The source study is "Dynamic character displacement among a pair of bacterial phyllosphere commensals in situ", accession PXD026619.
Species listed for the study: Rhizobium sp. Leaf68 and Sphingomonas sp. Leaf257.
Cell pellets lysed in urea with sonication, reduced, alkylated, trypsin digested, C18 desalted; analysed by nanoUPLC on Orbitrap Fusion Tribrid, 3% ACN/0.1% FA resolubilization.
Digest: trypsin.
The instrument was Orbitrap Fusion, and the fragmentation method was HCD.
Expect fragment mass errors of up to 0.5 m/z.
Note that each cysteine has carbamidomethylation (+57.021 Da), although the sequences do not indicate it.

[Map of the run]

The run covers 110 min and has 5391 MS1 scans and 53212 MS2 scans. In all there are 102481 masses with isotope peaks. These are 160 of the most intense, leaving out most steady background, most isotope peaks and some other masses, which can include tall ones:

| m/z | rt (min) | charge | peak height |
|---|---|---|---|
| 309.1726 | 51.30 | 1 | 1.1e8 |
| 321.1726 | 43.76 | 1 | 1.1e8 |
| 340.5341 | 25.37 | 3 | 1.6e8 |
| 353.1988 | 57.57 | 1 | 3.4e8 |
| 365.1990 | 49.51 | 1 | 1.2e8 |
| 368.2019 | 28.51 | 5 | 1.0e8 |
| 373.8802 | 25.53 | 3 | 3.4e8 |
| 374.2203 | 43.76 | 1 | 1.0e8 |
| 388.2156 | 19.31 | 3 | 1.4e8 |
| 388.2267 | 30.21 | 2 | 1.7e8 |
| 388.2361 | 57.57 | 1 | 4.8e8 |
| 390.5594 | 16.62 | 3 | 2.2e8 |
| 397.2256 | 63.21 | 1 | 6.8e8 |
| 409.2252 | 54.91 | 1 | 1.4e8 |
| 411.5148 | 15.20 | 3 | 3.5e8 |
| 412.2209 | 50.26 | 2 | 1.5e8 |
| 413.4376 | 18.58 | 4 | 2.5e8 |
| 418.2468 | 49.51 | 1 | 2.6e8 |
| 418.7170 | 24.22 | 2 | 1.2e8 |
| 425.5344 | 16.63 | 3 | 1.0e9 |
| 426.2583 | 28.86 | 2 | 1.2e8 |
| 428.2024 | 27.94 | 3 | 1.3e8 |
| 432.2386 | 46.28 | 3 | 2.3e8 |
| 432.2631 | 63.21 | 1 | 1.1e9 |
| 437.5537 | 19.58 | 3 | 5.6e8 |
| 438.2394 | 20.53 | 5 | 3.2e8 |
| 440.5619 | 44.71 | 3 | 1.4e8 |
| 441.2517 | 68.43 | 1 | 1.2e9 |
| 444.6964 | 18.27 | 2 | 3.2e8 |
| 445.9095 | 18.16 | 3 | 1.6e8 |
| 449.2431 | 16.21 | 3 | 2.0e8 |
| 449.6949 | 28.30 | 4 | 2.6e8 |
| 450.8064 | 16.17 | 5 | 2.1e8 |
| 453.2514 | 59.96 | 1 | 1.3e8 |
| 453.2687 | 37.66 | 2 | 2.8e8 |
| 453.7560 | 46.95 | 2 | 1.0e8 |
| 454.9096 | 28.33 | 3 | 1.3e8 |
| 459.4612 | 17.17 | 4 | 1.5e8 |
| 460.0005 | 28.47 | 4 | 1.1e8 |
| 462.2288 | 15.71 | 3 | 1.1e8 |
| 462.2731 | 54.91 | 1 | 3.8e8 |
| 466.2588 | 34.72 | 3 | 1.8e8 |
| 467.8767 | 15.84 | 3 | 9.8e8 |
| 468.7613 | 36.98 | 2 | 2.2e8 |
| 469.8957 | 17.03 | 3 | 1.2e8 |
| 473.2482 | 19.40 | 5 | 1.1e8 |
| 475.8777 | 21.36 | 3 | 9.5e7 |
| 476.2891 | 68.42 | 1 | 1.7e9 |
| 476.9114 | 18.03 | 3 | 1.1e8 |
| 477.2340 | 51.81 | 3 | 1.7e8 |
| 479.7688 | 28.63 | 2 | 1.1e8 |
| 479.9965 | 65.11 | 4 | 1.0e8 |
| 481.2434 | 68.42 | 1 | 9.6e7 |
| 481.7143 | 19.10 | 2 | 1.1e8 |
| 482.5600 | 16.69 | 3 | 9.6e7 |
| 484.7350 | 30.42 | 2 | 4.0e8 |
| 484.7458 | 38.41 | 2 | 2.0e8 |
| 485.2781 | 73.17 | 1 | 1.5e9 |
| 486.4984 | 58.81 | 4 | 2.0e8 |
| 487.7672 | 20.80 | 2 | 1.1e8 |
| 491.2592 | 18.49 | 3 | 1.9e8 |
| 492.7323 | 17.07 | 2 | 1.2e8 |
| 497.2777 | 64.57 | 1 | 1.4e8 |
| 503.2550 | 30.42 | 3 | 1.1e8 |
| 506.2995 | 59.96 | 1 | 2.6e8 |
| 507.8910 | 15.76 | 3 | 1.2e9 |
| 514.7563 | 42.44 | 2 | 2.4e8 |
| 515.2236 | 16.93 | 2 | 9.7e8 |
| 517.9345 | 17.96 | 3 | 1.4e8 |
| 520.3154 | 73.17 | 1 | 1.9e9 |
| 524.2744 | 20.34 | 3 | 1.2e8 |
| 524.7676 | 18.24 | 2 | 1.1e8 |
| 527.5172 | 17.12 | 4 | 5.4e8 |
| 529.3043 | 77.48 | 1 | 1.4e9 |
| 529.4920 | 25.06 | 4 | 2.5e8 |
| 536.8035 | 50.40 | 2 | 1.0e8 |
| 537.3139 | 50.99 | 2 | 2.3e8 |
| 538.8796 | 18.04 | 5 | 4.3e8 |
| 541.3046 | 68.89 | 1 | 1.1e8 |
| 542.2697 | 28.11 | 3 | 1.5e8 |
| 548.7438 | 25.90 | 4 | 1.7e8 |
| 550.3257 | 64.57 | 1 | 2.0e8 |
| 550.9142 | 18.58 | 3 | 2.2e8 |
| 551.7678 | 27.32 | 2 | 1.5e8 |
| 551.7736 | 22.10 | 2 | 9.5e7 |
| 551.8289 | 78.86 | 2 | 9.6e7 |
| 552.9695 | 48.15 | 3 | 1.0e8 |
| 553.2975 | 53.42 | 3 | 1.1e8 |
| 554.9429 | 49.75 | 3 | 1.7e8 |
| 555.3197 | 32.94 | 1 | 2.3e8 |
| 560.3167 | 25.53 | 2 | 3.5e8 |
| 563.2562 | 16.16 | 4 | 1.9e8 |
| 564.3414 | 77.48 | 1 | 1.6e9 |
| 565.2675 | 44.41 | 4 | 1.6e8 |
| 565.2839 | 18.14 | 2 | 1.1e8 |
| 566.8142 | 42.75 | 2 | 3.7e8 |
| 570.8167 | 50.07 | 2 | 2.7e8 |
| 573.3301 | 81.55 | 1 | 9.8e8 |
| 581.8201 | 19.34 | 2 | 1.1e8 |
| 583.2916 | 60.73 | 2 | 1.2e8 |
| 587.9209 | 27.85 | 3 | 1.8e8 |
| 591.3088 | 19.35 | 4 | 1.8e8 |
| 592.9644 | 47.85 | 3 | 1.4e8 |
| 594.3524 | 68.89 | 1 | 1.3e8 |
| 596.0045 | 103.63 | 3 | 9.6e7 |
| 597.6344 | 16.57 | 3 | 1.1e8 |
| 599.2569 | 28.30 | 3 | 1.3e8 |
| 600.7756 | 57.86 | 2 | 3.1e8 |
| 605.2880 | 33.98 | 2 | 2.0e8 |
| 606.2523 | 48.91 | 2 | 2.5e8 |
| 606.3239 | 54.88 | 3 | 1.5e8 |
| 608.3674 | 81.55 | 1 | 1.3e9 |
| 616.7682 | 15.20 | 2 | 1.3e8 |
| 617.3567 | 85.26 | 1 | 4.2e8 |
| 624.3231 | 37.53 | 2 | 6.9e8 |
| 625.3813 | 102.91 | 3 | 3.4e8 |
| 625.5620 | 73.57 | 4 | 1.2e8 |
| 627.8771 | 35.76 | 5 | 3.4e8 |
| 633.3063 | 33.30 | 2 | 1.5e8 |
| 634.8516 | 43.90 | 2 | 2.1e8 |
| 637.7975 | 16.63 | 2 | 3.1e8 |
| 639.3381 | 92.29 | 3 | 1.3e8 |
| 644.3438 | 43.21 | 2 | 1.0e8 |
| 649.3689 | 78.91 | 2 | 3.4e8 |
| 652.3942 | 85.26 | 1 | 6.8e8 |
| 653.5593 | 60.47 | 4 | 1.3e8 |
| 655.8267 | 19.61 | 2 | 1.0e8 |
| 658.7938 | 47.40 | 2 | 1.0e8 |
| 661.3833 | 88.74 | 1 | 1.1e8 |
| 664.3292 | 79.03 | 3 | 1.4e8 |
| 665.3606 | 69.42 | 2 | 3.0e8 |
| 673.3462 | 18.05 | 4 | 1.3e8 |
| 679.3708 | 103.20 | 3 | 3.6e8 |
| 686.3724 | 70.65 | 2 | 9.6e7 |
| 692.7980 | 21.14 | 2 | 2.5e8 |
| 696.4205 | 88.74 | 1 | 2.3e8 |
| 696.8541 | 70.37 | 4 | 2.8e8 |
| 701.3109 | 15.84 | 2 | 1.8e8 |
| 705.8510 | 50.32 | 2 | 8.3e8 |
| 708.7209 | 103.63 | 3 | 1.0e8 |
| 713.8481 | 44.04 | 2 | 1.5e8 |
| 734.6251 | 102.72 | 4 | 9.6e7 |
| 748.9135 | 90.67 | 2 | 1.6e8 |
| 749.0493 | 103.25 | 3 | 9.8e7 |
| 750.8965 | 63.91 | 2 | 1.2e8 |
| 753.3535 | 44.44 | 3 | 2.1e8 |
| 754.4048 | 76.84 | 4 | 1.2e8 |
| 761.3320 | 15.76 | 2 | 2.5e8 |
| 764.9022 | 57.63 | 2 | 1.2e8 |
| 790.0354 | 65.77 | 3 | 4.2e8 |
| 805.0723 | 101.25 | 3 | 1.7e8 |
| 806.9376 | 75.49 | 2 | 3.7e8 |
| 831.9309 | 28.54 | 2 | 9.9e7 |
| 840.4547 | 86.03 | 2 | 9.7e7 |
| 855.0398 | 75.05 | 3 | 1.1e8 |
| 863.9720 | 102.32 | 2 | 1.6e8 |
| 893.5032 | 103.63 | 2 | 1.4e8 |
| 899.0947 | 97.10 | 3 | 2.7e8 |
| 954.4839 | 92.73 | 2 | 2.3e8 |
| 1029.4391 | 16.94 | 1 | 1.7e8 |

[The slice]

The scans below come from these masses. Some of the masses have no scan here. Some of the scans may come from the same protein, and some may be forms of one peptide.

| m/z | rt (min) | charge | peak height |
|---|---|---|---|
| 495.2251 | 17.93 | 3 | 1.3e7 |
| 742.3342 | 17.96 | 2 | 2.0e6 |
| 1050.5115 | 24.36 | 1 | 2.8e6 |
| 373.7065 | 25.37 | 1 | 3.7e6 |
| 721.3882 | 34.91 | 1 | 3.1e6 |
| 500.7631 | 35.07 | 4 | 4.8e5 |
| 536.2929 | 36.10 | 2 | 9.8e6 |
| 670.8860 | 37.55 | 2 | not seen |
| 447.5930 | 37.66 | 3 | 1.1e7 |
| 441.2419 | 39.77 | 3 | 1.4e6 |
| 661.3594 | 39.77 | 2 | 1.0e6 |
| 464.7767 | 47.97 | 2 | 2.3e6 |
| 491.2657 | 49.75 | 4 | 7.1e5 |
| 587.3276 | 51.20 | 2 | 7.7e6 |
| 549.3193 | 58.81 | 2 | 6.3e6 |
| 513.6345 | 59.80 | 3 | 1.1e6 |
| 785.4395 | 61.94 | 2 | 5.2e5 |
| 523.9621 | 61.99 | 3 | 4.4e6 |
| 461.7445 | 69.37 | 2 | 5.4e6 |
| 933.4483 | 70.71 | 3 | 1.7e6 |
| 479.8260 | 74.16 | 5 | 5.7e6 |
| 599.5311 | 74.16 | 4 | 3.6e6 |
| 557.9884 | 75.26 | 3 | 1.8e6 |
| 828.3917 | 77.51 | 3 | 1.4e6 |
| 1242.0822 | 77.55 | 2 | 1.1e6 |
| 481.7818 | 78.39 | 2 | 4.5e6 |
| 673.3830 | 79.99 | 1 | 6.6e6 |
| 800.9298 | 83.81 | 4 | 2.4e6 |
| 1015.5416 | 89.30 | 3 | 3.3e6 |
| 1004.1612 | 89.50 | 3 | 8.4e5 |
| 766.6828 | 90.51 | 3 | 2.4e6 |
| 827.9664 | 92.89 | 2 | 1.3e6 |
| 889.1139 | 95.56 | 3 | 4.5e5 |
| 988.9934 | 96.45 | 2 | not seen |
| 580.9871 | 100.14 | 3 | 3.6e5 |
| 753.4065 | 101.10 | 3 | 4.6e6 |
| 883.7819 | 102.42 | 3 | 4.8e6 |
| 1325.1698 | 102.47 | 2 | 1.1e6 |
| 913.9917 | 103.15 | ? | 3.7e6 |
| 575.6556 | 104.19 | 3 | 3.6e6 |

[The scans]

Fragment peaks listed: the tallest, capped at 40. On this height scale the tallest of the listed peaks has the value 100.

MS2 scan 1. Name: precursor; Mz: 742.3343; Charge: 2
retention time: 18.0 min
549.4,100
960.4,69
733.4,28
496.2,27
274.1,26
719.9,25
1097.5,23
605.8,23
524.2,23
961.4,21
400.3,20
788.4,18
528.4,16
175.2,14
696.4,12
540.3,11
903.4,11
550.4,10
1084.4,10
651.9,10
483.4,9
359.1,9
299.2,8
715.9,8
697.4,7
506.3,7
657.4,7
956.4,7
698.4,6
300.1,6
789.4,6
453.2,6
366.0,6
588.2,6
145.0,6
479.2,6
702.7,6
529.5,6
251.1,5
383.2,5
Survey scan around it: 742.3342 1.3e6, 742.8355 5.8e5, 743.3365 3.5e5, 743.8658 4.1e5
Assignment: SGEIHGDMEQPQR, almost certain
Fragment assignments:
  145.0 b2
  175.2 y1
  274.1 b3
  359.1 a4
  383.2 y3-17
  400.3 y3
  506.3 b5-18
  524.2 b5
  528.4 y4
  529.5 y4 iso1
  540.3 y9-18^2+
  549.4 y9^2+
  605.8 y10^2+
  657.4 y5
  696.4 b7
  733.4 prec-18^2+
  788.4 y6
  789.4 y6 iso1
  903.4 y7
  956.4 b9
  960.4 y8
  961.4 y8 iso1
  1084.4 b10
  1097.5 y9

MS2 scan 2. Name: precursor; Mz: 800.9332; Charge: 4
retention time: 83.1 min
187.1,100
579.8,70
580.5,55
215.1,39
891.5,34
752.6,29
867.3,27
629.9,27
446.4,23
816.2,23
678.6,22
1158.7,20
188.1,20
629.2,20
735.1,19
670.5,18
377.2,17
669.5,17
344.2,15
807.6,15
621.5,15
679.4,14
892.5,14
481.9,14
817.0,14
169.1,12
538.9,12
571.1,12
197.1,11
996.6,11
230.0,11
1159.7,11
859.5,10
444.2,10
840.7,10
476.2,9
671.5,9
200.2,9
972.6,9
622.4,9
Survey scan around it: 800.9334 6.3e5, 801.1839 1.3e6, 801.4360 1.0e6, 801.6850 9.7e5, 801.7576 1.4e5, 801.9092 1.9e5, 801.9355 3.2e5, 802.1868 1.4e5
Assignment: TIEVARPASTNTNITQFVVPVAPQSFEKR, almost certain
Fragment assignments:
  187.1 a2
  197.1 b2-18
  215.1 b2
  344.2 b3
  446.4 y7^2+
  481.9 y8^2+
  579.8 y10^2+
  621.5 b12^2+
  670.5 b6
  671.5 b6 iso1
  678.6 b13^2+
  735.1 b14^2+
  752.6 y13^2+
  807.6 y14-18^2+
  840.7 b16-18^2+
  867.3 y15^2+
  891.5 y7
  892.5 y7 iso1
  972.6 b18^2+
  996.6 y27^3+
  1158.7 y10
  1159.7 y10 iso1

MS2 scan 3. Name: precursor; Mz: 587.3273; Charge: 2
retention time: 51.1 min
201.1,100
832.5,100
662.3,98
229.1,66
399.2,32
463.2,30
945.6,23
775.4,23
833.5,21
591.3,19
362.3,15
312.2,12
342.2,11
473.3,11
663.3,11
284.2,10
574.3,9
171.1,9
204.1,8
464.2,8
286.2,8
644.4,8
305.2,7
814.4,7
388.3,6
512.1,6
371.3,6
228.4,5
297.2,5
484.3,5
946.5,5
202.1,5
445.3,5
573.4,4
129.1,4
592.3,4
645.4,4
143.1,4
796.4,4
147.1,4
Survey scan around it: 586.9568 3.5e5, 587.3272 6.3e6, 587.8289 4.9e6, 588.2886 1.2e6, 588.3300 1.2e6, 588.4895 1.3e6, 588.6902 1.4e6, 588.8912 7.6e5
Assignment: DIIGIAQTGTGK, more likely than not; else DLIGIAQTGTGK, less likely; else DLLGIAQTGTGK, less likely
Fragment assignments (first sequence):
  129.1 y1-18
  147.1 y1
  201.1 a2
  204.1 y2
  229.1 b2
  305.2 y3
  342.2 b3
  362.3 y4
  371.3 a4
  388.3 y8^2+
  399.2 b4
  445.3 y5-18
  463.2 y5
  464.2 y5 iso1
  473.3 y10^2+
  484.3 a5
  573.4 y6-18
  574.3 y6-17
  591.3 y6
  592.3 y6 iso1
  644.4 y7-18
  662.3 y7
  663.3 y7 iso1
  775.4 y8
  814.4 y9-18
  832.5 y9
  833.5 y9 iso1
  945.6 y10
  946.5 y10 iso1

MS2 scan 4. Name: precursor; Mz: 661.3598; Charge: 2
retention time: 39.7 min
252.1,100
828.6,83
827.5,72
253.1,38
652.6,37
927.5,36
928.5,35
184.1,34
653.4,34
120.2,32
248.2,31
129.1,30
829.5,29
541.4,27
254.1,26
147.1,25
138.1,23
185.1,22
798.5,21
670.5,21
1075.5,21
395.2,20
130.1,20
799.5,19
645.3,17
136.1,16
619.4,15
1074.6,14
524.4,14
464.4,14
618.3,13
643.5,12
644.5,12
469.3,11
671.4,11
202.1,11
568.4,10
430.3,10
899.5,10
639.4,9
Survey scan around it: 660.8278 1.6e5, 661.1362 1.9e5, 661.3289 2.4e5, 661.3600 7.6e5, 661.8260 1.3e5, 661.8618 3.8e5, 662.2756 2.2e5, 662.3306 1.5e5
Assignment: RLTGIEQEFTK, almost certain
Fragment assignments:
  120.2 F immonium
  129.1 a1 or y1-18
  147.1 y1
  248.2 y2
  395.2 y3
  464.4 b8^2+
  524.4 y4 or b5-17
  541.4 b5
  652.6 prec-18^2+
  670.5 b6
  671.4 b6 iso1
  798.5 b7
  899.5 a8
  927.5 b8
  1074.6 b9

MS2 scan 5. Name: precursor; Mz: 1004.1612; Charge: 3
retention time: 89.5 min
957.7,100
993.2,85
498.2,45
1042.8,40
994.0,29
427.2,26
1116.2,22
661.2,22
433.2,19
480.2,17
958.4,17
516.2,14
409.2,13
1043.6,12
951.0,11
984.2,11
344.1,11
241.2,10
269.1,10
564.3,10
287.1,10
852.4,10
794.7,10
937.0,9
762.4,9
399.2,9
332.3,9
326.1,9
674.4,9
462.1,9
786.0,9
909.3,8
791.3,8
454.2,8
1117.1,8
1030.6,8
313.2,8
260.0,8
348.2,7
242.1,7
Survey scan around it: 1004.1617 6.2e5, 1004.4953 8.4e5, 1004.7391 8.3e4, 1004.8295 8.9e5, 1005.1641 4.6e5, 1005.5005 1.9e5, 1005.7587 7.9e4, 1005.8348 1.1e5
Assignment: GGATGTAYTFVAPDDAENLENIEKLTGQK, highly likely
Fragment assignments:
  269.1 b4-18
  287.1 b4
  326.1 b5-18
  332.3 y3
  344.1 b5
  427.2 b6-18
  433.2 y4
  498.2 b7-18
  516.2 b7
  661.2 b8-18
  674.4 y6
  762.4 b9-18
  909.3 y16^2+ or b10-18
  957.7 y17^2+
  984.2 y18-18^2+
  993.2 y18^2+
  1030.6 y9
  1042.8 y19^2+
  1116.2 y20^2+

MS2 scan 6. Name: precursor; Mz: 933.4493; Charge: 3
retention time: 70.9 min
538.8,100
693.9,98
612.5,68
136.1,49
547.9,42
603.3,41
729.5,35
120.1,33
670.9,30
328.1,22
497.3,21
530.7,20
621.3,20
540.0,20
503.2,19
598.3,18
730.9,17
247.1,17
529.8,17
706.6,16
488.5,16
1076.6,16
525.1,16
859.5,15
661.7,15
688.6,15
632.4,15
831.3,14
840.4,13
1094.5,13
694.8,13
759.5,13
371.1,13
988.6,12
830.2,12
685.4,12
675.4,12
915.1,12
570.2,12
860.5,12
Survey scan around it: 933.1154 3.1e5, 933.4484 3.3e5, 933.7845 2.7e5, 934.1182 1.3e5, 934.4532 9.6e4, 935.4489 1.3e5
Assignment: TGRGGATGTAYTFVAPDDAENLENIEK as its M+1 isotope, highly likely
Fragment assignments:
  120.1 F immonium
  136.1 Y immonium
  497.3 b11^2+
  503.2 y4
  547.9 b12^2+
  612.5 b13-18^2+
  621.3 b13^2+
  632.4 y5
  670.9 b14^2+
  693.9 y12^2+
  706.6 b15^2+
  729.5 y13^2+
  759.5 b9
  859.5 y7
  988.6 y8
  1076.6 b12-18
  1094.5 b12

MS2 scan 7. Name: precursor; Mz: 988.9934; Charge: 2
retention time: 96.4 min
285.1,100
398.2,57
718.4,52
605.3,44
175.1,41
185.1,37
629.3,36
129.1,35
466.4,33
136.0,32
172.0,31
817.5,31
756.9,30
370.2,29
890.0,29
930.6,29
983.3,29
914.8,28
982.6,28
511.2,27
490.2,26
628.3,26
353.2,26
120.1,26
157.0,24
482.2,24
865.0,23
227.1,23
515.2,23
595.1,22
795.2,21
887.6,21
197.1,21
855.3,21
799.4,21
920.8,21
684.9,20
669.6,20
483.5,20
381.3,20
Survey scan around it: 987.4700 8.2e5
Assignment: GNILLTGCSMLVIDEADR, almost certain
Fragment assignments:
  157.0 y1-18
  172.0 b2
  175.1 y1
  285.1 b3
  370.2 a4
  381.3 b4-17
  398.2 b4
  483.5 a5
  490.2 y4
  511.2 b5
  595.1 b6-17
  605.3 y5
  669.6 b7
  718.4 y6
  799.4 y7-18
  817.5 y7
  930.6 y8

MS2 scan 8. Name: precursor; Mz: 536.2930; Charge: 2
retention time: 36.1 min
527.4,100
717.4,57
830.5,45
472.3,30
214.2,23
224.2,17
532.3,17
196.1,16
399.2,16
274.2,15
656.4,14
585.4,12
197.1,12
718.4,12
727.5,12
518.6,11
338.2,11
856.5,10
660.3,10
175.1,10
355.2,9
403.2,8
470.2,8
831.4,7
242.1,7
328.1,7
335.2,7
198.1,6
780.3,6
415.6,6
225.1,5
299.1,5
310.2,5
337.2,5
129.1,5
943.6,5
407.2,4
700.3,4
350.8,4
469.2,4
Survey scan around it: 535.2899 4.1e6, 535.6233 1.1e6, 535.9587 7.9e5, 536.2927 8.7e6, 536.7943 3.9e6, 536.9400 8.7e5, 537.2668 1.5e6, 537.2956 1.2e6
Assignment: QLLGQEEVR, almost certain
Fragment assignments:
  175.1 y1
  214.2 a2
  224.2 b2-18
  242.1 b2
  274.2 y2
  337.2 b3-18
  338.2 b3-17
  355.2 b3
  403.2 y3
  472.3 y8^2+
  527.4 prec-18^2+
  532.3 y4
  660.3 y5
  700.3 y6-17
  717.4 y6
  718.4 y6 iso1
  780.3 b7-18
  830.5 y7
  831.4 y7 iso1
  943.6 y8

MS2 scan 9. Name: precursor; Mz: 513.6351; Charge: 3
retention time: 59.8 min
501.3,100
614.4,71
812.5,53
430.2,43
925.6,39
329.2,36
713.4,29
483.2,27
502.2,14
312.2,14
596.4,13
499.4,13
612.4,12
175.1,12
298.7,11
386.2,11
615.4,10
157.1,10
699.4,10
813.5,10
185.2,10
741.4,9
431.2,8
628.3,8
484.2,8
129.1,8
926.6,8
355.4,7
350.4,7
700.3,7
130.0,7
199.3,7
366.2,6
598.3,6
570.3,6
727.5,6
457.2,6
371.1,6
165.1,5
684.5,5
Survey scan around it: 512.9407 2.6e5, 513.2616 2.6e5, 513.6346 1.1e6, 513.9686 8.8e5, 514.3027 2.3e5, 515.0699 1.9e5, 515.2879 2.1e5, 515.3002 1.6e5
Assignment: ALEKGVDVLIATPGR, almost certain
Fragment assignments:
  157.1 y1-18 or a2
  165.1 y3^2+
  175.1 y1
  185.2 b2
  312.2 y3-17
  329.2 y3
  355.4 y7-18^2+
  430.2 y4
  431.2 y4 iso1
  483.2 y5-18
  484.2 y5-18 iso1
  499.4 b5
  501.3 y5
  502.2 y5 iso1
  570.3 a6
  596.4 y6-18
  598.3 b6
  614.4 y6
  615.4 y6 iso1
  713.4 b7
  727.5 y7
  812.5 b8
  813.5 b8 iso1
  925.6 b9
  926.6 b9 iso1

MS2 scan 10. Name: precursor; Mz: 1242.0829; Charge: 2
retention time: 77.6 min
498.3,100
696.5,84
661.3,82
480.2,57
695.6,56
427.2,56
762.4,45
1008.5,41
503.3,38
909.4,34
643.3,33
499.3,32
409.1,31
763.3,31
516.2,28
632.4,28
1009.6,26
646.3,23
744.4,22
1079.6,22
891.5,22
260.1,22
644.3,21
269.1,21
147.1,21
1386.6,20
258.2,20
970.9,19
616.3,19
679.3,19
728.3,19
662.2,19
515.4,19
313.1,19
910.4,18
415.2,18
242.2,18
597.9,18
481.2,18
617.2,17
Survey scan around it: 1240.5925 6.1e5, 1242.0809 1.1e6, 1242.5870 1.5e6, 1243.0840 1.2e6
Compared with scan 5, this peptide measures about 527.31 Da lighter. The peaks in common include that scan's b7. Moved by the same mass: scan 5's y6 to 147.1 (y1 here), y9 to 503.3 (y4 here).
Assignment: GGATGTAYTFVAPDDAENLENIEK, highly likely
Fragment assignments:
  147.1 y1
  258.2 y2-18
  269.1 b4-18
  427.2 b6-18
  498.3 b7-18
  499.3 b7-18 iso1
  503.3 y4
  516.2 b7
  632.4 y5
  661.3 b8-18
  662.2 b8-18 iso1
  679.3 b8
  728.3 y6-17
  762.4 b9-18
  909.4 b10-18
  910.4 b10-18 iso1
  1008.5 b11-18
  1009.6 b11-18 iso1
  1079.6 b12-18
  1386.6 y12

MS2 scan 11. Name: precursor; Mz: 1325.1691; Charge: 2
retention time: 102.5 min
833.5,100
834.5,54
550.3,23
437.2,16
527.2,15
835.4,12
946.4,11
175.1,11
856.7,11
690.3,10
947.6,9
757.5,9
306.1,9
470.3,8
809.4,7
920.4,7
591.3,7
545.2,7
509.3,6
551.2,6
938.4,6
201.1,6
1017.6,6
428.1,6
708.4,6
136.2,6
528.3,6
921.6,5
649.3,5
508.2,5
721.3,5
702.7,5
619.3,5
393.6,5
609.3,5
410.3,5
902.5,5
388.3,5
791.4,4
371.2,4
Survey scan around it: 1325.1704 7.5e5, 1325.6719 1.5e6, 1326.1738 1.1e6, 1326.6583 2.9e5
Assignment: TVTDAGYTEPTPIQASAIPSVLMMR, almost certain
Fragment assignments:
  136.2 Y immonium
  175.1 y1
  201.1 b2
  306.1 y2
  437.2 y3
  470.3 b5-18
  527.2 b6-18
  528.3 b6-18 iso1
  545.2 b6
  550.3 y4
  551.2 y4 iso1
  649.3 y5
  690.3 b7-18
  708.4 b7
  757.5 y14^2+
  791.4 b8-18
  809.4 b8
  833.5 y7
  834.5 y7 iso1
  856.7 y16^2+
  920.4 b9-18
  921.6 b9-18 iso1
  938.4 b9
  946.4 y8
  1017.6 y9

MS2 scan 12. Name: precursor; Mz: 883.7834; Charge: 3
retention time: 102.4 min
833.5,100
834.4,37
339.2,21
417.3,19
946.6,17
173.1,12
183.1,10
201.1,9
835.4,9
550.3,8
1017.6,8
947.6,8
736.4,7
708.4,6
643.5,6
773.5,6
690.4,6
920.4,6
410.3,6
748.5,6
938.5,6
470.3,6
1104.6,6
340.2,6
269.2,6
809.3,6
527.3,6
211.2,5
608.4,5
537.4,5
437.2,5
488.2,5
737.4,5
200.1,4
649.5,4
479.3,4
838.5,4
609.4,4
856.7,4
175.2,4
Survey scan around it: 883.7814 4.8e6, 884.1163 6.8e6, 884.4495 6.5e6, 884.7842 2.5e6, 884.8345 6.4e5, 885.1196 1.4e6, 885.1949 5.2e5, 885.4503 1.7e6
Same neutral mass as scan 11, at another charge and at about the same time. Recurring here: that scan's y1, y3, y4, y5, y7, y8, y9 and y16^2+.
Assignment: TVTDAGYTEPTPIQASAIPSVLMMR, almost certain
Fragment assignments:
  173.1 a2
  175.2 y1
  183.1 b2-18
  201.1 b2
  417.3 b4 or y7^2+
  437.2 y3
  470.3 b5-18
  488.2 b5
  527.3 b6-18
  550.3 y4
  608.4 b12-18^2+
  643.5 y12-18^2+
  649.5 y5
  690.4 b7-18
  708.4 b7
  736.4 y6
  748.5 y14-18^2+
  773.5 b15^2+
  809.3 b8
  833.5 y7
  834.4 y7 iso1
  856.7 y16^2+
  920.4 b9-18
  938.5 b9
  946.6 y8
  947.6 y8 iso1
  1017.6 y9
  1104.6 y10

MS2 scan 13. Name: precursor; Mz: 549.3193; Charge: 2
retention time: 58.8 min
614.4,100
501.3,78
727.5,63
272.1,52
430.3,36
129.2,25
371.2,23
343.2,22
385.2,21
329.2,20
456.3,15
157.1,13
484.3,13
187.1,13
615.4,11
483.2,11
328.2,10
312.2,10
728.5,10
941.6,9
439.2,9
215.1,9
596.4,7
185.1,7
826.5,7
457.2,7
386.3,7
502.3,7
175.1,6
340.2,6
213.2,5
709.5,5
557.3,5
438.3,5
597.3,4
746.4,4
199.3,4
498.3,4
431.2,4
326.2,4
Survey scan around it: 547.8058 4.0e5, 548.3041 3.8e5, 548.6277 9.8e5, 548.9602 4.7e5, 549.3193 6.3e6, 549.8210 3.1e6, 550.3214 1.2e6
Against scan 9, this peptide measures about 441.26 Da lighter. The peaks in common include scan 9's y1, y3, y4, y5, y6 and y7. Moved by the same mass: scan 9's b6 to 157.1 (b2 here), b7 to 272.1 (b3 here), b8 to 371.2 (b4 here), b9 to 484.3 (b5 here).
Assignment: GVDVLIATPGR, almost certain
Fragment assignments:
  129.2 a2
  157.1 b2
  175.1 y1
  215.1 y2-17
  272.1 b3
  312.2 y3-17
  329.2 y3
  343.2 a4
  371.2 b4
  430.3 y4
  431.2 y4 iso1
  456.3 a5
  483.2 y5-18
  484.3 b5
  501.3 y5
  502.3 y5 iso1
  596.4 y6-18
  614.4 y6
  615.4 y6 iso1
  709.5 y7-18
  727.5 y7
  728.5 y7 iso1
  826.5 y8
  941.6 y9

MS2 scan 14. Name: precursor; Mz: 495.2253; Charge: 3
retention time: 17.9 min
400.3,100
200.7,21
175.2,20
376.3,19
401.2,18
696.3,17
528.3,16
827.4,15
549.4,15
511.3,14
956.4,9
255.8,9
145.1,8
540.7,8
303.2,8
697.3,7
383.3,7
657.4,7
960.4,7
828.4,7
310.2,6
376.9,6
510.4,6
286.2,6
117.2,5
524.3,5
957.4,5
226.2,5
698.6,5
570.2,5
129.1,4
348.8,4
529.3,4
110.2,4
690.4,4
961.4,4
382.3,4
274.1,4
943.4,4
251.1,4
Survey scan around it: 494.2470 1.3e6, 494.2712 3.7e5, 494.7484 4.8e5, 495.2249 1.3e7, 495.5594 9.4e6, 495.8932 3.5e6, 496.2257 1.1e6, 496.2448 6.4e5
Same neutral mass as scan 1, in a different charge state and at about the same time. The peaks in common include that scan's b7, b9, y1, y3, y4, y5, y8 and y9^2+.
Assignment: SGEIHGDMEQPQR, almost certain
Fragment assignments:
  110.2 H immonium
  117.2 a2
  145.1 b2
  175.2 y1
  200.7 y3^2+
  274.1 b3
  286.2 y2-17
  303.2 y2
  348.8 b7^2+
  382.3 y3-18
  383.3 y3-17
  400.3 y3
  401.2 y3 iso1
  510.4 y4-18
  511.3 y4-17
  524.3 b5
  528.3 y4
  529.3 y4 iso1
  540.7 y9-17^2+ or y9-18^2+
  549.4 y9^2+
  657.4 y5
  696.3 b7
  697.3 b7 iso1
  827.4 b8
  828.4 b8 iso1
  943.4 y8-17
  956.4 b9
  957.4 b9 iso1
  960.4 y8
  961.4 y8 iso1

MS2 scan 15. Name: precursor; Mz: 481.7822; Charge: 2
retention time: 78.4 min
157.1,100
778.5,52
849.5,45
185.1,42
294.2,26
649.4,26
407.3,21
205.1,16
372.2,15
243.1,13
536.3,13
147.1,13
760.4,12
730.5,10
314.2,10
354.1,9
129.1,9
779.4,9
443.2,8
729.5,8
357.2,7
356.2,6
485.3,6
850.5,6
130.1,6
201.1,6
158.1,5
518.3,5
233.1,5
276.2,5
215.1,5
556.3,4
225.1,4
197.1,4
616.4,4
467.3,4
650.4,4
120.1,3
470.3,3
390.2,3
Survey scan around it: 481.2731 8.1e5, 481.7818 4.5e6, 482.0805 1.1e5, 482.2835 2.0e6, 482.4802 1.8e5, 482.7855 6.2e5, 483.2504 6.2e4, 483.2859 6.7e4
Assignment: LAELELFK, almost certain
Fragment assignments:
  120.1 F immonium
  129.1 y1-18
  147.1 y1
  157.1 a2
  185.1 b2
  276.2 y2-18
  294.2 y2
  314.2 b3
  390.2 y3-17
  407.3 y3
  518.3 y4-18
  536.3 y4
  556.3 b5
  649.4 y5
  650.4 y5 iso1
  760.4 y6-18
  778.5 y6
  779.4 y6 iso1
  849.5 y7
  850.5 y7 iso1

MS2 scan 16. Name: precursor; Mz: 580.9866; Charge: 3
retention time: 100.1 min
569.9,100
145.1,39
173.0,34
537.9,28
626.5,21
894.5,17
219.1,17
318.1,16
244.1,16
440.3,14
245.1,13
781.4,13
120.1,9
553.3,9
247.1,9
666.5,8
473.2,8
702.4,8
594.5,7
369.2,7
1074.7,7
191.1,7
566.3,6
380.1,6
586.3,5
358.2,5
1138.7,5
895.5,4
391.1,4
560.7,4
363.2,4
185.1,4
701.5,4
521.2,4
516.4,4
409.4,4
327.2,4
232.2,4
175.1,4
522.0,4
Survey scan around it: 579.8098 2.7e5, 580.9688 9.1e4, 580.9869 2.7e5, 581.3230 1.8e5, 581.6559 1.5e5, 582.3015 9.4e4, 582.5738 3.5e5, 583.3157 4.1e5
Assignment: TAAFVLPM(ox)IDILAHGR, almost certain
Fragment assignments:
  120.1 F immonium
  145.1 a2
  173.0 b2
  175.1 y1
  185.1 y3^2+
  232.2 y2
  244.1 b3
  363.2 a4
  369.2 y3
  440.3 y4
  473.2 b5-17
  521.2 y9^2+
  553.3 y5
  569.9 y10^2+
  626.5 y11^2+
  666.5 y6
  781.4 y7
  894.5 y8
  895.5 y8 iso1
  1138.7 y10

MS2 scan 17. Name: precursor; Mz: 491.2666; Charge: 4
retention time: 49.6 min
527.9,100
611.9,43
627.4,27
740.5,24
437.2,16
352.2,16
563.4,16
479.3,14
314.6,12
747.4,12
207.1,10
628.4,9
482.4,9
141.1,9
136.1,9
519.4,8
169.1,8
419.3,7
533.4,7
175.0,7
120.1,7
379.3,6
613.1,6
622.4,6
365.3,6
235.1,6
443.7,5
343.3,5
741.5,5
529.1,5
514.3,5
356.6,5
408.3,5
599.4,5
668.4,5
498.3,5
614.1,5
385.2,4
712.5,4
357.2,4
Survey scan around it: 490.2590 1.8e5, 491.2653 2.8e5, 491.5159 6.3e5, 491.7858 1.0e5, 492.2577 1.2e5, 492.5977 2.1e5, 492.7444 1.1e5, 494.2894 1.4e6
Assignment: IDRLELPAPAEEERPAR, almost certain
Fragment assignments:
  175.0 y1
  343.3 y3
  352.2 y9^3+
  357.2 a3
  379.3 y6^2+
  385.2 b3
  419.3 b7^2+
  443.7 y7^2+
  479.3 y8^2+
  482.4 y4-17
  498.3 b4
  527.9 y9^2+
  563.4 y10^2+
  611.9 y11^2+
  627.4 b5
  740.5 b6
  741.5 b6 iso1

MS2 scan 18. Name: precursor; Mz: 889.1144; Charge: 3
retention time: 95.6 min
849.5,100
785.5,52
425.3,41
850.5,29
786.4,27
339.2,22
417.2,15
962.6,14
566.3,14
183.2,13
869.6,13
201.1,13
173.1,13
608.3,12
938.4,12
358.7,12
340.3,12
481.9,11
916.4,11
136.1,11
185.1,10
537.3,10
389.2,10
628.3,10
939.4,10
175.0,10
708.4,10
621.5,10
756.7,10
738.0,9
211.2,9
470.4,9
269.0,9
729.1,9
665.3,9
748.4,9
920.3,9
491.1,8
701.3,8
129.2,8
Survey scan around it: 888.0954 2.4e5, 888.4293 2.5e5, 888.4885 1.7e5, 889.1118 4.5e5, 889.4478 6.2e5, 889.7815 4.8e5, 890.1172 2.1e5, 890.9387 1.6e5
Assignment: TVTDAGYTEPTPIQASAIPSVLM(ox)MR, about even; else TVTDAGYTEPTPIQASAIPSVLMM(ox)R, about even
Fragment assignments (first sequence):
  136.1 Y immonium
  173.1 a2
  175.0 y1
  183.2 b2-18
  201.1 b2
  389.2 a4
  417.2 b4
  425.3 y7^2+
  481.9 y8^2+
  566.3 y4
  608.3 b12-18^2+
  665.3 y5
  738.0 b14^2+
  849.5 y7
  850.5 y7 iso1
  938.4 b9
  962.6 y8

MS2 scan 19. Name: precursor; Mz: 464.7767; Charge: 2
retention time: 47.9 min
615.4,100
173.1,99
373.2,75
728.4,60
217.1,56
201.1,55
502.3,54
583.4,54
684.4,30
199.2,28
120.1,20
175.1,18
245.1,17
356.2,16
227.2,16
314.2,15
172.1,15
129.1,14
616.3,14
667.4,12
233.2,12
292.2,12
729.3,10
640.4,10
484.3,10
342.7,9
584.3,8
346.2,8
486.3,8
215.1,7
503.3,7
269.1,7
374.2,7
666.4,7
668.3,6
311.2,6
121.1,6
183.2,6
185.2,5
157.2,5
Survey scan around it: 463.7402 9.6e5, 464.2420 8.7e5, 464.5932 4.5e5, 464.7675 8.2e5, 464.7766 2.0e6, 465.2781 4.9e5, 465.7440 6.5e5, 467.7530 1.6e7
Assignment: SLILEPTR, highly likely
Fragment assignments:
  157.2 y1-18
  173.1 a2
  175.1 y1
  183.2 b2-18
  201.1 b2
  314.2 b3
  356.2 y3-17
  373.2 y3
  374.2 y3 iso1
  484.3 y4-18
  502.3 y4
  503.3 y4 iso1
  615.4 y5
  616.3 y5 iso1
  728.4 y6
  729.3 y6 iso1

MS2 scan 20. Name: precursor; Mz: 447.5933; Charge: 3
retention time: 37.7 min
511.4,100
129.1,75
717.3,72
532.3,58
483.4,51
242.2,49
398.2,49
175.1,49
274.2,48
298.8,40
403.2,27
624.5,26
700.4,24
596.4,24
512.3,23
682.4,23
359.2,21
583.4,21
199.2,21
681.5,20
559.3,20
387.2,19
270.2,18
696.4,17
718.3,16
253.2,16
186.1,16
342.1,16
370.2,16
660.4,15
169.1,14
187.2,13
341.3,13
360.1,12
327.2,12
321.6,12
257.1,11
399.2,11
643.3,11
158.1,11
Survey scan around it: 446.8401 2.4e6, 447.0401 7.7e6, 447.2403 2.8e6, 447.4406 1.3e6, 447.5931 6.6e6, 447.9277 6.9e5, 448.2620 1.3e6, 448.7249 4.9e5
Relative to scan 8, the neutral mass is about 269.19 Da heavier. Shared peaks include that scan's y1, y2, y3, y4, y5 and y6. Shifted by that mass: that scan's b2 to 511.4 (b4 here), b3 to 624.5 (b5 here).
Assignment: LRQLLGQEEVR, almost certain
Fragment assignments:
  158.1 y1-17
  175.1 y1
  242.2 a2
  253.2 b2-17
  257.1 y2-17
  270.2 b2
  274.2 y2
  341.3 b6^2+
  359.2 y6^2+
  370.2 a3
  398.2 b3
  399.2 b3 iso1
  403.2 y3
  483.4 a4
  511.4 b4
  512.3 b4 iso1
  532.3 y4
  624.5 b5
  643.3 y5-17
  660.4 y5
  681.5 b6
  700.4 y6-17
  717.3 y6
  718.3 y6 iso1

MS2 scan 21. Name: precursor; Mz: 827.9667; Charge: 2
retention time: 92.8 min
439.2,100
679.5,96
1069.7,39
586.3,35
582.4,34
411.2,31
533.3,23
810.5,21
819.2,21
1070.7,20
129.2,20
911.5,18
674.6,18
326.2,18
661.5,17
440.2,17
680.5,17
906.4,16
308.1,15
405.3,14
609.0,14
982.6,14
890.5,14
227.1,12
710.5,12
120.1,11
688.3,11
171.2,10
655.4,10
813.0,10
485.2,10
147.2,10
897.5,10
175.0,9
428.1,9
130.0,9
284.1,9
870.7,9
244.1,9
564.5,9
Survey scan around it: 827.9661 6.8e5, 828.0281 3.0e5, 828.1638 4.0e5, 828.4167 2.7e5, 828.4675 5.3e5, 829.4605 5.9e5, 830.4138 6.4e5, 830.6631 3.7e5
Assignment: (pyro)-QTLLFSATMPPPIKK, almost certain
Fragment assignments:
  120.1 F immonium
  147.2 y1
  308.1 b3-18
  326.2 b3
  411.2 a4
  439.2 b4
  440.2 b4 iso1
  485.2 y4
  564.5 y5-18
  582.4 y5
  586.3 b5
  609.0 y11^2+
  655.4 b6-18
  661.5 y6-18
  679.5 y6
  680.5 y6 iso1
  810.5 y7
  819.2 prec-18^2+
  911.5 y8
  982.6 y9
  1069.7 y10
  1070.7 y10 iso1

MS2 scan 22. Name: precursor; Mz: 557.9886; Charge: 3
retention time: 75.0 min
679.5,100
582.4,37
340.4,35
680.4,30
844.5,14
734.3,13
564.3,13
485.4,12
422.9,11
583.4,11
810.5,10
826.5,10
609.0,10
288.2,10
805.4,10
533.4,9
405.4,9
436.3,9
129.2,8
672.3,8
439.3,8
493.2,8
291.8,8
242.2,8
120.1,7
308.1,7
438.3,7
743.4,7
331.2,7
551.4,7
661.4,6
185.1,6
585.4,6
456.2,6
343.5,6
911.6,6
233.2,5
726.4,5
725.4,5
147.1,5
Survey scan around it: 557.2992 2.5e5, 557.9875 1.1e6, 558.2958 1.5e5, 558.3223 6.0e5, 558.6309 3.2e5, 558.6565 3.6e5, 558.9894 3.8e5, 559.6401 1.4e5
Compared with scan 21, this peptide measures about 17.03 Da heavier. The peaks in common include that scan's y1, y4, y5, y6, y7, y8 and y11^2+.
Assignment: QTLLFSATMPPPIKK, almost certain
Fragment assignments:
  120.1 F immonium
  129.2 y1-18
  147.1 y1
  291.8 y5^2+
  340.4 y6^2+
  422.9 b8-18^2+
  439.3 b4-17
  485.4 y4
  564.3 y5-18
  582.4 y5
  583.4 y5 iso1
  609.0 y11^2+
  661.4 y6-18
  672.3 b6-18
  679.5 y6
  680.4 y6 iso1
  743.4 b7-18
  810.5 y7
  844.5 b8-18
  911.6 y8

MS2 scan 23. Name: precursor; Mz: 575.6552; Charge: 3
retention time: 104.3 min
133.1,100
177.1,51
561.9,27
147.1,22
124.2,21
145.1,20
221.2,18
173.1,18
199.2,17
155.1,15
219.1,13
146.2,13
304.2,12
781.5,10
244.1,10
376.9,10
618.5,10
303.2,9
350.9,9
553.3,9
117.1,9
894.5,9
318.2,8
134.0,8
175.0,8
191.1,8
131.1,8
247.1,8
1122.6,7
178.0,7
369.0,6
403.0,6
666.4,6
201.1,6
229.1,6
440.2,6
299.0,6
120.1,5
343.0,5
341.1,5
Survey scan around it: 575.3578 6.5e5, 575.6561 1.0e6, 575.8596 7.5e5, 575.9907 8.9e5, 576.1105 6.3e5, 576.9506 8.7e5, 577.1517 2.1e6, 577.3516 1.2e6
Compared with scan 16, this peptide measures about 15.99 Da lighter. Shared peaks include that scan's b2, b3, y1, y4, y5, y6, y7 and y8. Shifted by that mass, divided by the ion's charge: that scan's y10 to 1122.6, y10^2+ to 561.9, y11^2+ to 618.5.
Assignment: TAAFVLPMIDILAHGR, almost certain
Fragment assignments:
  120.1 F immonium
  145.1 a2
  155.1 b2-18
  173.1 b2
  175.0 y1
  244.1 b3
  299.0 y8^3+
  350.9 b7^2+
  440.2 y4
  553.3 y5
  561.9 y10^2+
  618.5 y11^2+
  666.4 y6
  781.5 y7
  894.5 y8
  1122.6 y10

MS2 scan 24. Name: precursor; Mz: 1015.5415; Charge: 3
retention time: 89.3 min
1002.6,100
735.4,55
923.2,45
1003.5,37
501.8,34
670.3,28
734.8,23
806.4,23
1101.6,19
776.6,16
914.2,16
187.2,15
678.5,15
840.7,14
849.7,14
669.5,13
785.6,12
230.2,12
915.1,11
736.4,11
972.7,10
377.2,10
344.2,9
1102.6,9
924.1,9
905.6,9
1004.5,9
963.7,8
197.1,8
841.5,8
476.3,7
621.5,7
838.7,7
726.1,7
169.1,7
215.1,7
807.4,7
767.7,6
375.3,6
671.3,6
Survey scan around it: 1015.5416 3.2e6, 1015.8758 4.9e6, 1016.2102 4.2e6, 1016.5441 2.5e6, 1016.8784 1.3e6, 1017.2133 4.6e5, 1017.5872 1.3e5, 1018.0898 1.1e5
Compared with scan 2, the neutral mass is about 156.10 Da lighter. Recurring here: scan 2's b2, b3, b6, b12^2+, b13^2+, b14^2+ and b18^2+. Moved by the same mass, divided by the ion's charge: scan 2's y7 to 735.4 (y6 here), y10 to 1002.6 (y9 here), y10^2+ to 501.8 (y9^2+ here).
Assignment: TIEVARPASTNTNITQFVVPVAPQSFEK, almost certain
Fragment assignments:
  187.2 a2
  197.1 b2-18
  215.1 b2
  344.2 b3
  501.8 y9^2+
  621.5 b12^2+
  670.3 b6
  671.3 b6 iso1
  678.5 b13^2+
  726.1 b14-18^2+
  734.8 b14^2+
  735.4 y6
  736.4 y6 iso1
  776.6 b15-18^2+
  785.6 b15^2+
  806.4 y7
  807.4 y7 iso1
  840.7 b16-18^2+
  849.7 b16^2+
  905.6 y8
  914.2 b17-18^2+
  923.2 b17^2+
  963.7 b18-18^2+
  972.7 b18^2+
  1002.6 y9
  1003.5 y9 iso1
  1101.6 y10
  1102.6 y10 iso1

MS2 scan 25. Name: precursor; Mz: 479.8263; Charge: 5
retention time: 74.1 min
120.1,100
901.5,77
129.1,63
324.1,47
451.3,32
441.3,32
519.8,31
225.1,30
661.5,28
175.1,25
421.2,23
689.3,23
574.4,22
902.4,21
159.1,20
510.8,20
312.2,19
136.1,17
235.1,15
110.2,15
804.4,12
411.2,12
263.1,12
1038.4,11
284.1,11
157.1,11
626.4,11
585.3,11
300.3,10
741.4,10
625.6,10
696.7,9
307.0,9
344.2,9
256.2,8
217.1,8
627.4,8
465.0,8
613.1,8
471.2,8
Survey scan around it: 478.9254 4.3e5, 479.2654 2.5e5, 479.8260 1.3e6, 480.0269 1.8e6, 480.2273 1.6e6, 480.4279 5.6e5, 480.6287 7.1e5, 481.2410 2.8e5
Assignment: GVSHVFNFDAPWHPDDYVHR, almost certain
Fragment assignments:
  110.2 H immonium
  120.1 F immonium
  129.1 a2
  136.1 Y immonium
  159.1 W immonium
  175.1 y1
  312.2 y2
  411.2 y3
  441.3 y10^3+
  451.3 y7^2+
  465.0 y11^3+
  519.8 y8^2+
  574.4 y4
  613.1 y9^2+
  661.5 y10^2+
  689.3 y5
  696.7 y11^2+
  741.4 b7
  804.4 y6
  901.5 y7
  902.4 y7 iso1
  1038.4 y8

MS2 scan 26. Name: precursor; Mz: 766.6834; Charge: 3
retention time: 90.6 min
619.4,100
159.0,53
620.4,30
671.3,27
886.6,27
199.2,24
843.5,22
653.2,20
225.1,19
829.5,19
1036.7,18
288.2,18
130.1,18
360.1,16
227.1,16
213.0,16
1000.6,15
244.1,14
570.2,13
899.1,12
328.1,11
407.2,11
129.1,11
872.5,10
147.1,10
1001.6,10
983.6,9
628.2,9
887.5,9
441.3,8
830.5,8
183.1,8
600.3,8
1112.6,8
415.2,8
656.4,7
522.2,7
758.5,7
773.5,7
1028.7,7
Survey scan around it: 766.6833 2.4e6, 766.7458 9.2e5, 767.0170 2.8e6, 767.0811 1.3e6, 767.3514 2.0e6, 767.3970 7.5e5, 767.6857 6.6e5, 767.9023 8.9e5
Assignment: SHTDETPDDGGWNGPIPDFLK, almost certain
Fragment assignments:
  129.1 y1-18
  130.1 y1-17
  147.1 y1
  159.0 W immonium
  225.1 b2
  407.2 y3
  415.2 y7^2+
  441.3 b4
  522.2 y4
  570.2 b5
  619.4 y5
  620.4 y5 iso1
  653.2 b6-18
  671.3 b6
  829.5 y7
  830.5 y7 iso1
  886.6 y8
  887.5 y8 iso1
  983.6 y9-17
  1000.6 y9
  1001.6 y9 iso1
  1028.7 y19-18^2+
  1112.6 b11

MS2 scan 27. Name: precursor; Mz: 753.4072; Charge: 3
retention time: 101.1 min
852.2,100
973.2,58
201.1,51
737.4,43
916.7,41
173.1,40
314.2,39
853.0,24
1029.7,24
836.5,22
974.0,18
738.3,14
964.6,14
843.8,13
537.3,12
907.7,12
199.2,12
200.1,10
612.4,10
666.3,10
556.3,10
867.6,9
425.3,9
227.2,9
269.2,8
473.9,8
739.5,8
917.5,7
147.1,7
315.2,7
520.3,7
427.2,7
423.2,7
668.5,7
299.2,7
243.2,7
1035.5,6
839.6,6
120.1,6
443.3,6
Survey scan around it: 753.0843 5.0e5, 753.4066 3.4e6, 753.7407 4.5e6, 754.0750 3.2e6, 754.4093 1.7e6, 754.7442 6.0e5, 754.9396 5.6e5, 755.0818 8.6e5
Assignment: SLILEPTRELAAQVAENFEK, almost certain
Fragment assignments:
  120.1 F immonium
  147.1 y1
  173.1 a2
  201.1 b2
  269.2 y4^2+
  314.2 b3
  423.2 y3
  427.2 b4
  537.3 y4
  556.3 b5
  612.4 b11^2+
  666.3 y5
  737.4 y6
  738.3 y6 iso1
  836.5 y7
  852.2 y15^2+
  907.7 y16-18^2+
  916.7 y16^2+
  964.6 y8 or y17-17^2+
  973.2 y17^2+
  1029.7 y18^2+
  1035.5 y9

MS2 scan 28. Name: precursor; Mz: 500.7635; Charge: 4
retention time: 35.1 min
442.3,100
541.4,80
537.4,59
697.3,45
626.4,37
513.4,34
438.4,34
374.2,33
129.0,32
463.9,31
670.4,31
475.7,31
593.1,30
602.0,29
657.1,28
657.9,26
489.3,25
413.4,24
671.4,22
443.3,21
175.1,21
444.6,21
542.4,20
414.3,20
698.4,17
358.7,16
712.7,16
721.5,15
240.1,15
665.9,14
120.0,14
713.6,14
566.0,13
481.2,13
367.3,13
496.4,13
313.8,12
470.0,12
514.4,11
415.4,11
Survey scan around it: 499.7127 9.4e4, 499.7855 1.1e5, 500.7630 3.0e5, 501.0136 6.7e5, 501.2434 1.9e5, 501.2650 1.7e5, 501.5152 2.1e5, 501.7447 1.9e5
Assignment: RLTGIEQEFTKAHDQAR, almost certain
Fragment assignments:
  120.0 F immonium
  129.0 a1
  175.1 y1
  313.8 y5^2+
  358.7 y9^3+
  374.2 y3
  413.4 y7^2+
  463.9 y8^2+
  489.3 y4
  496.4 prec-18^4+
  537.4 y9^2+
  541.4 b5
  542.4 b5 iso1
  602.0 y10^2+
  626.4 y5
  665.9 y11^2+
  670.4 b6
  697.3 y6
  698.4 y6 iso1
  721.5 y12-18^2+

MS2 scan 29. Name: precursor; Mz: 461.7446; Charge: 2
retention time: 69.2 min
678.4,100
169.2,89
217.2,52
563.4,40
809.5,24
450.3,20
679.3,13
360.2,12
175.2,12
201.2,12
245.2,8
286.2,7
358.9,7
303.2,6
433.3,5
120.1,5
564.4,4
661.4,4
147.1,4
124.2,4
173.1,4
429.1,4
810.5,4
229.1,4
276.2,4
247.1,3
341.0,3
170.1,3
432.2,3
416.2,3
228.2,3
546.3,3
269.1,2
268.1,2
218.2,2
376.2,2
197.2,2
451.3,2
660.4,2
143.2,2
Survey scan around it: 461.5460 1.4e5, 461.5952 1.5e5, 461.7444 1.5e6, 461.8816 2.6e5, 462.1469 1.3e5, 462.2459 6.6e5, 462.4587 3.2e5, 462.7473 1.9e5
Assignment: LMDLFQR, almost certain
Fragment assignments:
  120.1 F immonium
  175.2 y1
  217.2 a2
  245.2 b2
  286.2 y2-17
  303.2 y2
  360.2 b3
  432.2 y3-18
  433.3 y3-17
  450.3 y3
  451.3 y3 iso1
  546.3 y4-17
  563.4 y4
  564.4 y4 iso1
  660.4 y5-18
  661.4 y5-17
  678.4 y5
  679.3 y5 iso1
  809.5 y6
  810.5 y6 iso1

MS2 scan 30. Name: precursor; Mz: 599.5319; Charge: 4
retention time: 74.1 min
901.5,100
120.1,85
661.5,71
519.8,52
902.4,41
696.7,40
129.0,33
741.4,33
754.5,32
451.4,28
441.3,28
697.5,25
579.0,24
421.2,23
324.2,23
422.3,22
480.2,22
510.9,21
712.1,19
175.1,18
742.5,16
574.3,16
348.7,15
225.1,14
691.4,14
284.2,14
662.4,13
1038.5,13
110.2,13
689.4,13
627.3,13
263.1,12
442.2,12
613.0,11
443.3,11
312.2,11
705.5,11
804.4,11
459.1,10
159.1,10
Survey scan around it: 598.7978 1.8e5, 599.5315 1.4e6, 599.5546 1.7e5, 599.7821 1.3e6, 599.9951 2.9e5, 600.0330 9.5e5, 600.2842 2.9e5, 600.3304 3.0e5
Same neutral mass as scan 25, in a different charge state and at about the same time. Recurring here: scan 25's y7, y7^2+, y8, y8^2+, y9^2+, y10^2+, y10^3+ and y11^2+.
Assignment: GVSHVFNFDAPWHPDDYVHR, almost certain
Fragment assignments:
  110.2 H immonium
  120.1 F immonium
  129.0 a2
  159.1 W immonium
  175.1 y1
  312.2 y2
  441.3 y10^3+
  451.4 y7^2+
  480.2 b5
  519.8 y8^2+
  574.3 y4
  613.0 y9^2+
  627.3 b6
  661.5 y10^2+
  689.4 y5
  696.7 y11^2+
  741.4 b7
  742.5 b7 iso1
  754.5 y12^2+
  804.4 y6
  901.5 y7
  902.4 y7 iso1
  1038.5 y8

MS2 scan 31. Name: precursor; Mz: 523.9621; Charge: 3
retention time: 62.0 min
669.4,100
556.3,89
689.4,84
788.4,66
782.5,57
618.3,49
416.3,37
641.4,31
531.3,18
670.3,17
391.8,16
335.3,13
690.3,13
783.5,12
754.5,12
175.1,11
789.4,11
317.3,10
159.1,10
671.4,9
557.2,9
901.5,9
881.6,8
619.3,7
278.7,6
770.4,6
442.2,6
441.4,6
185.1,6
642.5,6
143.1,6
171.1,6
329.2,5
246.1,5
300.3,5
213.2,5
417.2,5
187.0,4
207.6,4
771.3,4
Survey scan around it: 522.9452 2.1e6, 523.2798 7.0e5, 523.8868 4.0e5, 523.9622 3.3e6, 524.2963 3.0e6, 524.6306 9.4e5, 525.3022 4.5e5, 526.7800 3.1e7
Assignment: RGDINILVASDVAAR, almost certain
Fragment assignments:
  159.1 y3^2+
  175.1 y1
  246.1 y2
  278.7 b5^2+
  300.3 y3-17
  317.3 y3
  329.2 b3
  335.3 b6^2+
  391.8 b7^2+
  416.3 y4
  417.2 y4 iso1
  441.4 b8^2+
  442.2 b4
  531.3 y5
  556.3 b5
  557.2 b5 iso1
  618.3 y6
  619.3 y6 iso1
  641.4 a6
  669.4 b6
  670.3 b6 iso1
  689.4 y7
  690.3 y7 iso1
  754.5 a7
  770.4 y8-18
  771.3 y8-18 iso1
  782.5 b7
  783.5 b7 iso1
  788.4 y8
  789.4 y8 iso1
  881.6 b8
  901.5 y9

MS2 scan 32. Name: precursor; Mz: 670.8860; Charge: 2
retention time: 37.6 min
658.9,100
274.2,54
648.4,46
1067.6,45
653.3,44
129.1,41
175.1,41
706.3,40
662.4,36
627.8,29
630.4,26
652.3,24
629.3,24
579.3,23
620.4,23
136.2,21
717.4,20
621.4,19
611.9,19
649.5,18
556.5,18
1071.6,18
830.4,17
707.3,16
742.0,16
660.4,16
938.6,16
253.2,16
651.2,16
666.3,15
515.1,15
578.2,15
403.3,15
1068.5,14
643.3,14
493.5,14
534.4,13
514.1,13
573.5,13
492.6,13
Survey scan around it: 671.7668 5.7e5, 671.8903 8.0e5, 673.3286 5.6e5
Same neutral mass as scan 20, in a different charge state and at about the same time. Shared peaks include scan 20's y1, y2, y3, y5 and y6.
Assignment: LRQLLGQEEVR, almost certain
Fragment assignments:
  175.1 y1
  253.2 b2-17
  274.2 y2
  403.3 y3
  493.5 b4-18
  534.4 b9^2+
  643.3 y5-17
  660.4 y5
  717.4 y6
  830.4 y7
  938.6 b8
  1067.6 b9
  1068.5 b9 iso1
  1071.6 y9

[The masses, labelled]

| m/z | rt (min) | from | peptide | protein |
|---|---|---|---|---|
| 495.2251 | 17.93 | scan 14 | SGEIHGDMEQPQR | DEAD/DEAH box helicase (A0ABU5LN91) |
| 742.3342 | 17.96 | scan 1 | SGEIHGDMEQPQR | DEAD/DEAH box helicase (A0ABU5LN91) |
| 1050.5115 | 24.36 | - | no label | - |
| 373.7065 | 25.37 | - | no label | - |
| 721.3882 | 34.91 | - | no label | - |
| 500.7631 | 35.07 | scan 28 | RLTGIEQEFTKAHDQAR | Lipoprotein (A0ABU5LPS9) |
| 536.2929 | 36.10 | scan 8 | QLLGQEEVR | DEAD/DEAH box helicase (A0ABU5LN91) |
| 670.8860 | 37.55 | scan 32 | LRQLLGQEEVR | DEAD/DEAH box helicase (A0ABU5LN91) |
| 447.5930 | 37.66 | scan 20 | LRQLLGQEEVR | DEAD/DEAH box helicase (A0ABU5LN91) |
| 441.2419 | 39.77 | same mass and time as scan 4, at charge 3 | RLTGIEQEFTK | Lipoprotein (A0ABU5LPS9) |
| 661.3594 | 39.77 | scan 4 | RLTGIEQEFTK | Lipoprotein (A0ABU5LPS9) |
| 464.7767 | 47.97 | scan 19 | SLILEPTR | DEAD/DEAH box helicase (A0ABU5LN91) |
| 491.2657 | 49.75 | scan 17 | IDRLELPAPAEEERPAR | DEAD/DEAH box helicase (A0ABU5LN91) |
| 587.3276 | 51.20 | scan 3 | DIIGIAQTGTGK (I or L uncertain) | DEAD/DEAH box helicase (A0ABU5LN91) |
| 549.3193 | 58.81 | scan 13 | GVDVLIATPGR | DEAD/DEAH box helicase (A0ABU5LN91) |
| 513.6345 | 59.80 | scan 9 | ALEKGVDVLIATPGR | DEAD/DEAH box helicase (A0ABU5LN91) |
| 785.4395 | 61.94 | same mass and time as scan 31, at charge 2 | RGDINILVASDVAAR | DEAD/DEAH box helicase (A0ABU5LN91) |
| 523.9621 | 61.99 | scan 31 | RGDINILVASDVAAR | DEAD/DEAH box helicase (A0ABU5LN91) |
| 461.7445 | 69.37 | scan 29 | LMDLFQR | DEAD/DEAH box helicase (A0ABU5LN91) |
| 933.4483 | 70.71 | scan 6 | TGRGGATGTAYTFVAPDDAENLENIEK as its M+1 isotope | DEAD/DEAH box helicase (A0ABU5LN91) |
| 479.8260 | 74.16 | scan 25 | GVSHVFNFDAPWHPDDYVHR | DEAD/DEAH box helicase (A0ABU5LN91) |
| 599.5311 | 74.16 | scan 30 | GVSHVFNFDAPWHPDDYVHR | DEAD/DEAH box helicase (A0ABU5LN91) |
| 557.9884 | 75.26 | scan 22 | QTLLFSATMPPPIKK | DEAD/DEAH box helicase (A0ABU5LN91) |
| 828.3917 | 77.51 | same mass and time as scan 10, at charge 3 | GGATGTAYTFVAPDDAENLENIEK | DEAD/DEAH box helicase (A0ABU5LN91) |
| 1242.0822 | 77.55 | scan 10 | GGATGTAYTFVAPDDAENLENIEK | DEAD/DEAH box helicase (A0ABU5LN91) |
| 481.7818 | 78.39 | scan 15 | LAELELFK | DEAD/DEAH box helicase (A0ABU5LN91) |
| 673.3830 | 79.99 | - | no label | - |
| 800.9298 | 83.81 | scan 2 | TIEVARPASTNTNITQFVVPVAPQSFEKR | DEAD/DEAH box helicase (A0ABU5LN91) |
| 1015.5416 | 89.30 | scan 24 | TIEVARPASTNTNITQFVVPVAPQSFEK | DEAD/DEAH box helicase (A0ABU5LN91) |
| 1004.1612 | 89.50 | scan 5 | GGATGTAYTFVAPDDAENLENIEKLTGQK | DEAD/DEAH box helicase (A0ABU5LN91) |
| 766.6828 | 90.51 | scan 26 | SHTDETPDDGGWNGPIPDFLK | DEAD/DEAH box helicase (A0ABU5LN91) |
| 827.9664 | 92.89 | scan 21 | (pyro)-QTLLFSATMPPPIKK | DEAD/DEAH box helicase (A0ABU5LN91) |
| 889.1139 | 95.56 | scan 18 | TVTDAGYTEPTPIQASAIPSVLM(ox)MR (site uncertain) | DEAD/DEAH box helicase (A0ABU5LN91) |
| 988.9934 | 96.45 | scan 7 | GNILLTGCSMLVIDEADR | DEAD/DEAH box helicase (A0ABU5LN91) |
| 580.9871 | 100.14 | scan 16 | TAAFVLPM(ox)IDILAHGR | DEAD/DEAH box helicase (A0ABU5LN91) |
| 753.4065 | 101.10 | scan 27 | SLILEPTRELAAQVAENFEK | DEAD/DEAH box helicase (A0ABU5LN91) |
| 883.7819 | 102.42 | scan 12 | TVTDAGYTEPTPIQASAIPSVLMMR | DEAD/DEAH box helicase (A0ABU5LN91) |
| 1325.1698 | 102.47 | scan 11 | TVTDAGYTEPTPIQASAIPSVLMMR | DEAD/DEAH box helicase (A0ABU5LN91) |
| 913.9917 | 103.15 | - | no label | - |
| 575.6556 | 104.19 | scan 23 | TAAFVLPMIDILAHGR | DEAD/DEAH box helicase (A0ABU5LN91) |

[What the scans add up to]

- Scans 1, 2, 3, 5, 6, 7, 8, 9, 10, 11, 12, 13, 14, 15, 16, 17, 18, 19, 20, 21, 22, 23, 24, 25, 26, 27, 29, 30, 31 and 32: 23 peptides of DEAD/DEAH box helicase (N4G62_05010, A0ABU5LN91, Sphingomonas sanguinis). These scans cover residues 15-67, 75-94, 118-157, 179-193, 204-232, 235-245, 271-306, 312-331, 335-383 and 454-474 of its 479 residues.
- Scans 4 and 28: 2 peptides of Lipoprotein (N4G62_06750, A0ABU5LPS9, Sphingomonas sanguinis). These scans cover residues 78-94 of its 180 residues.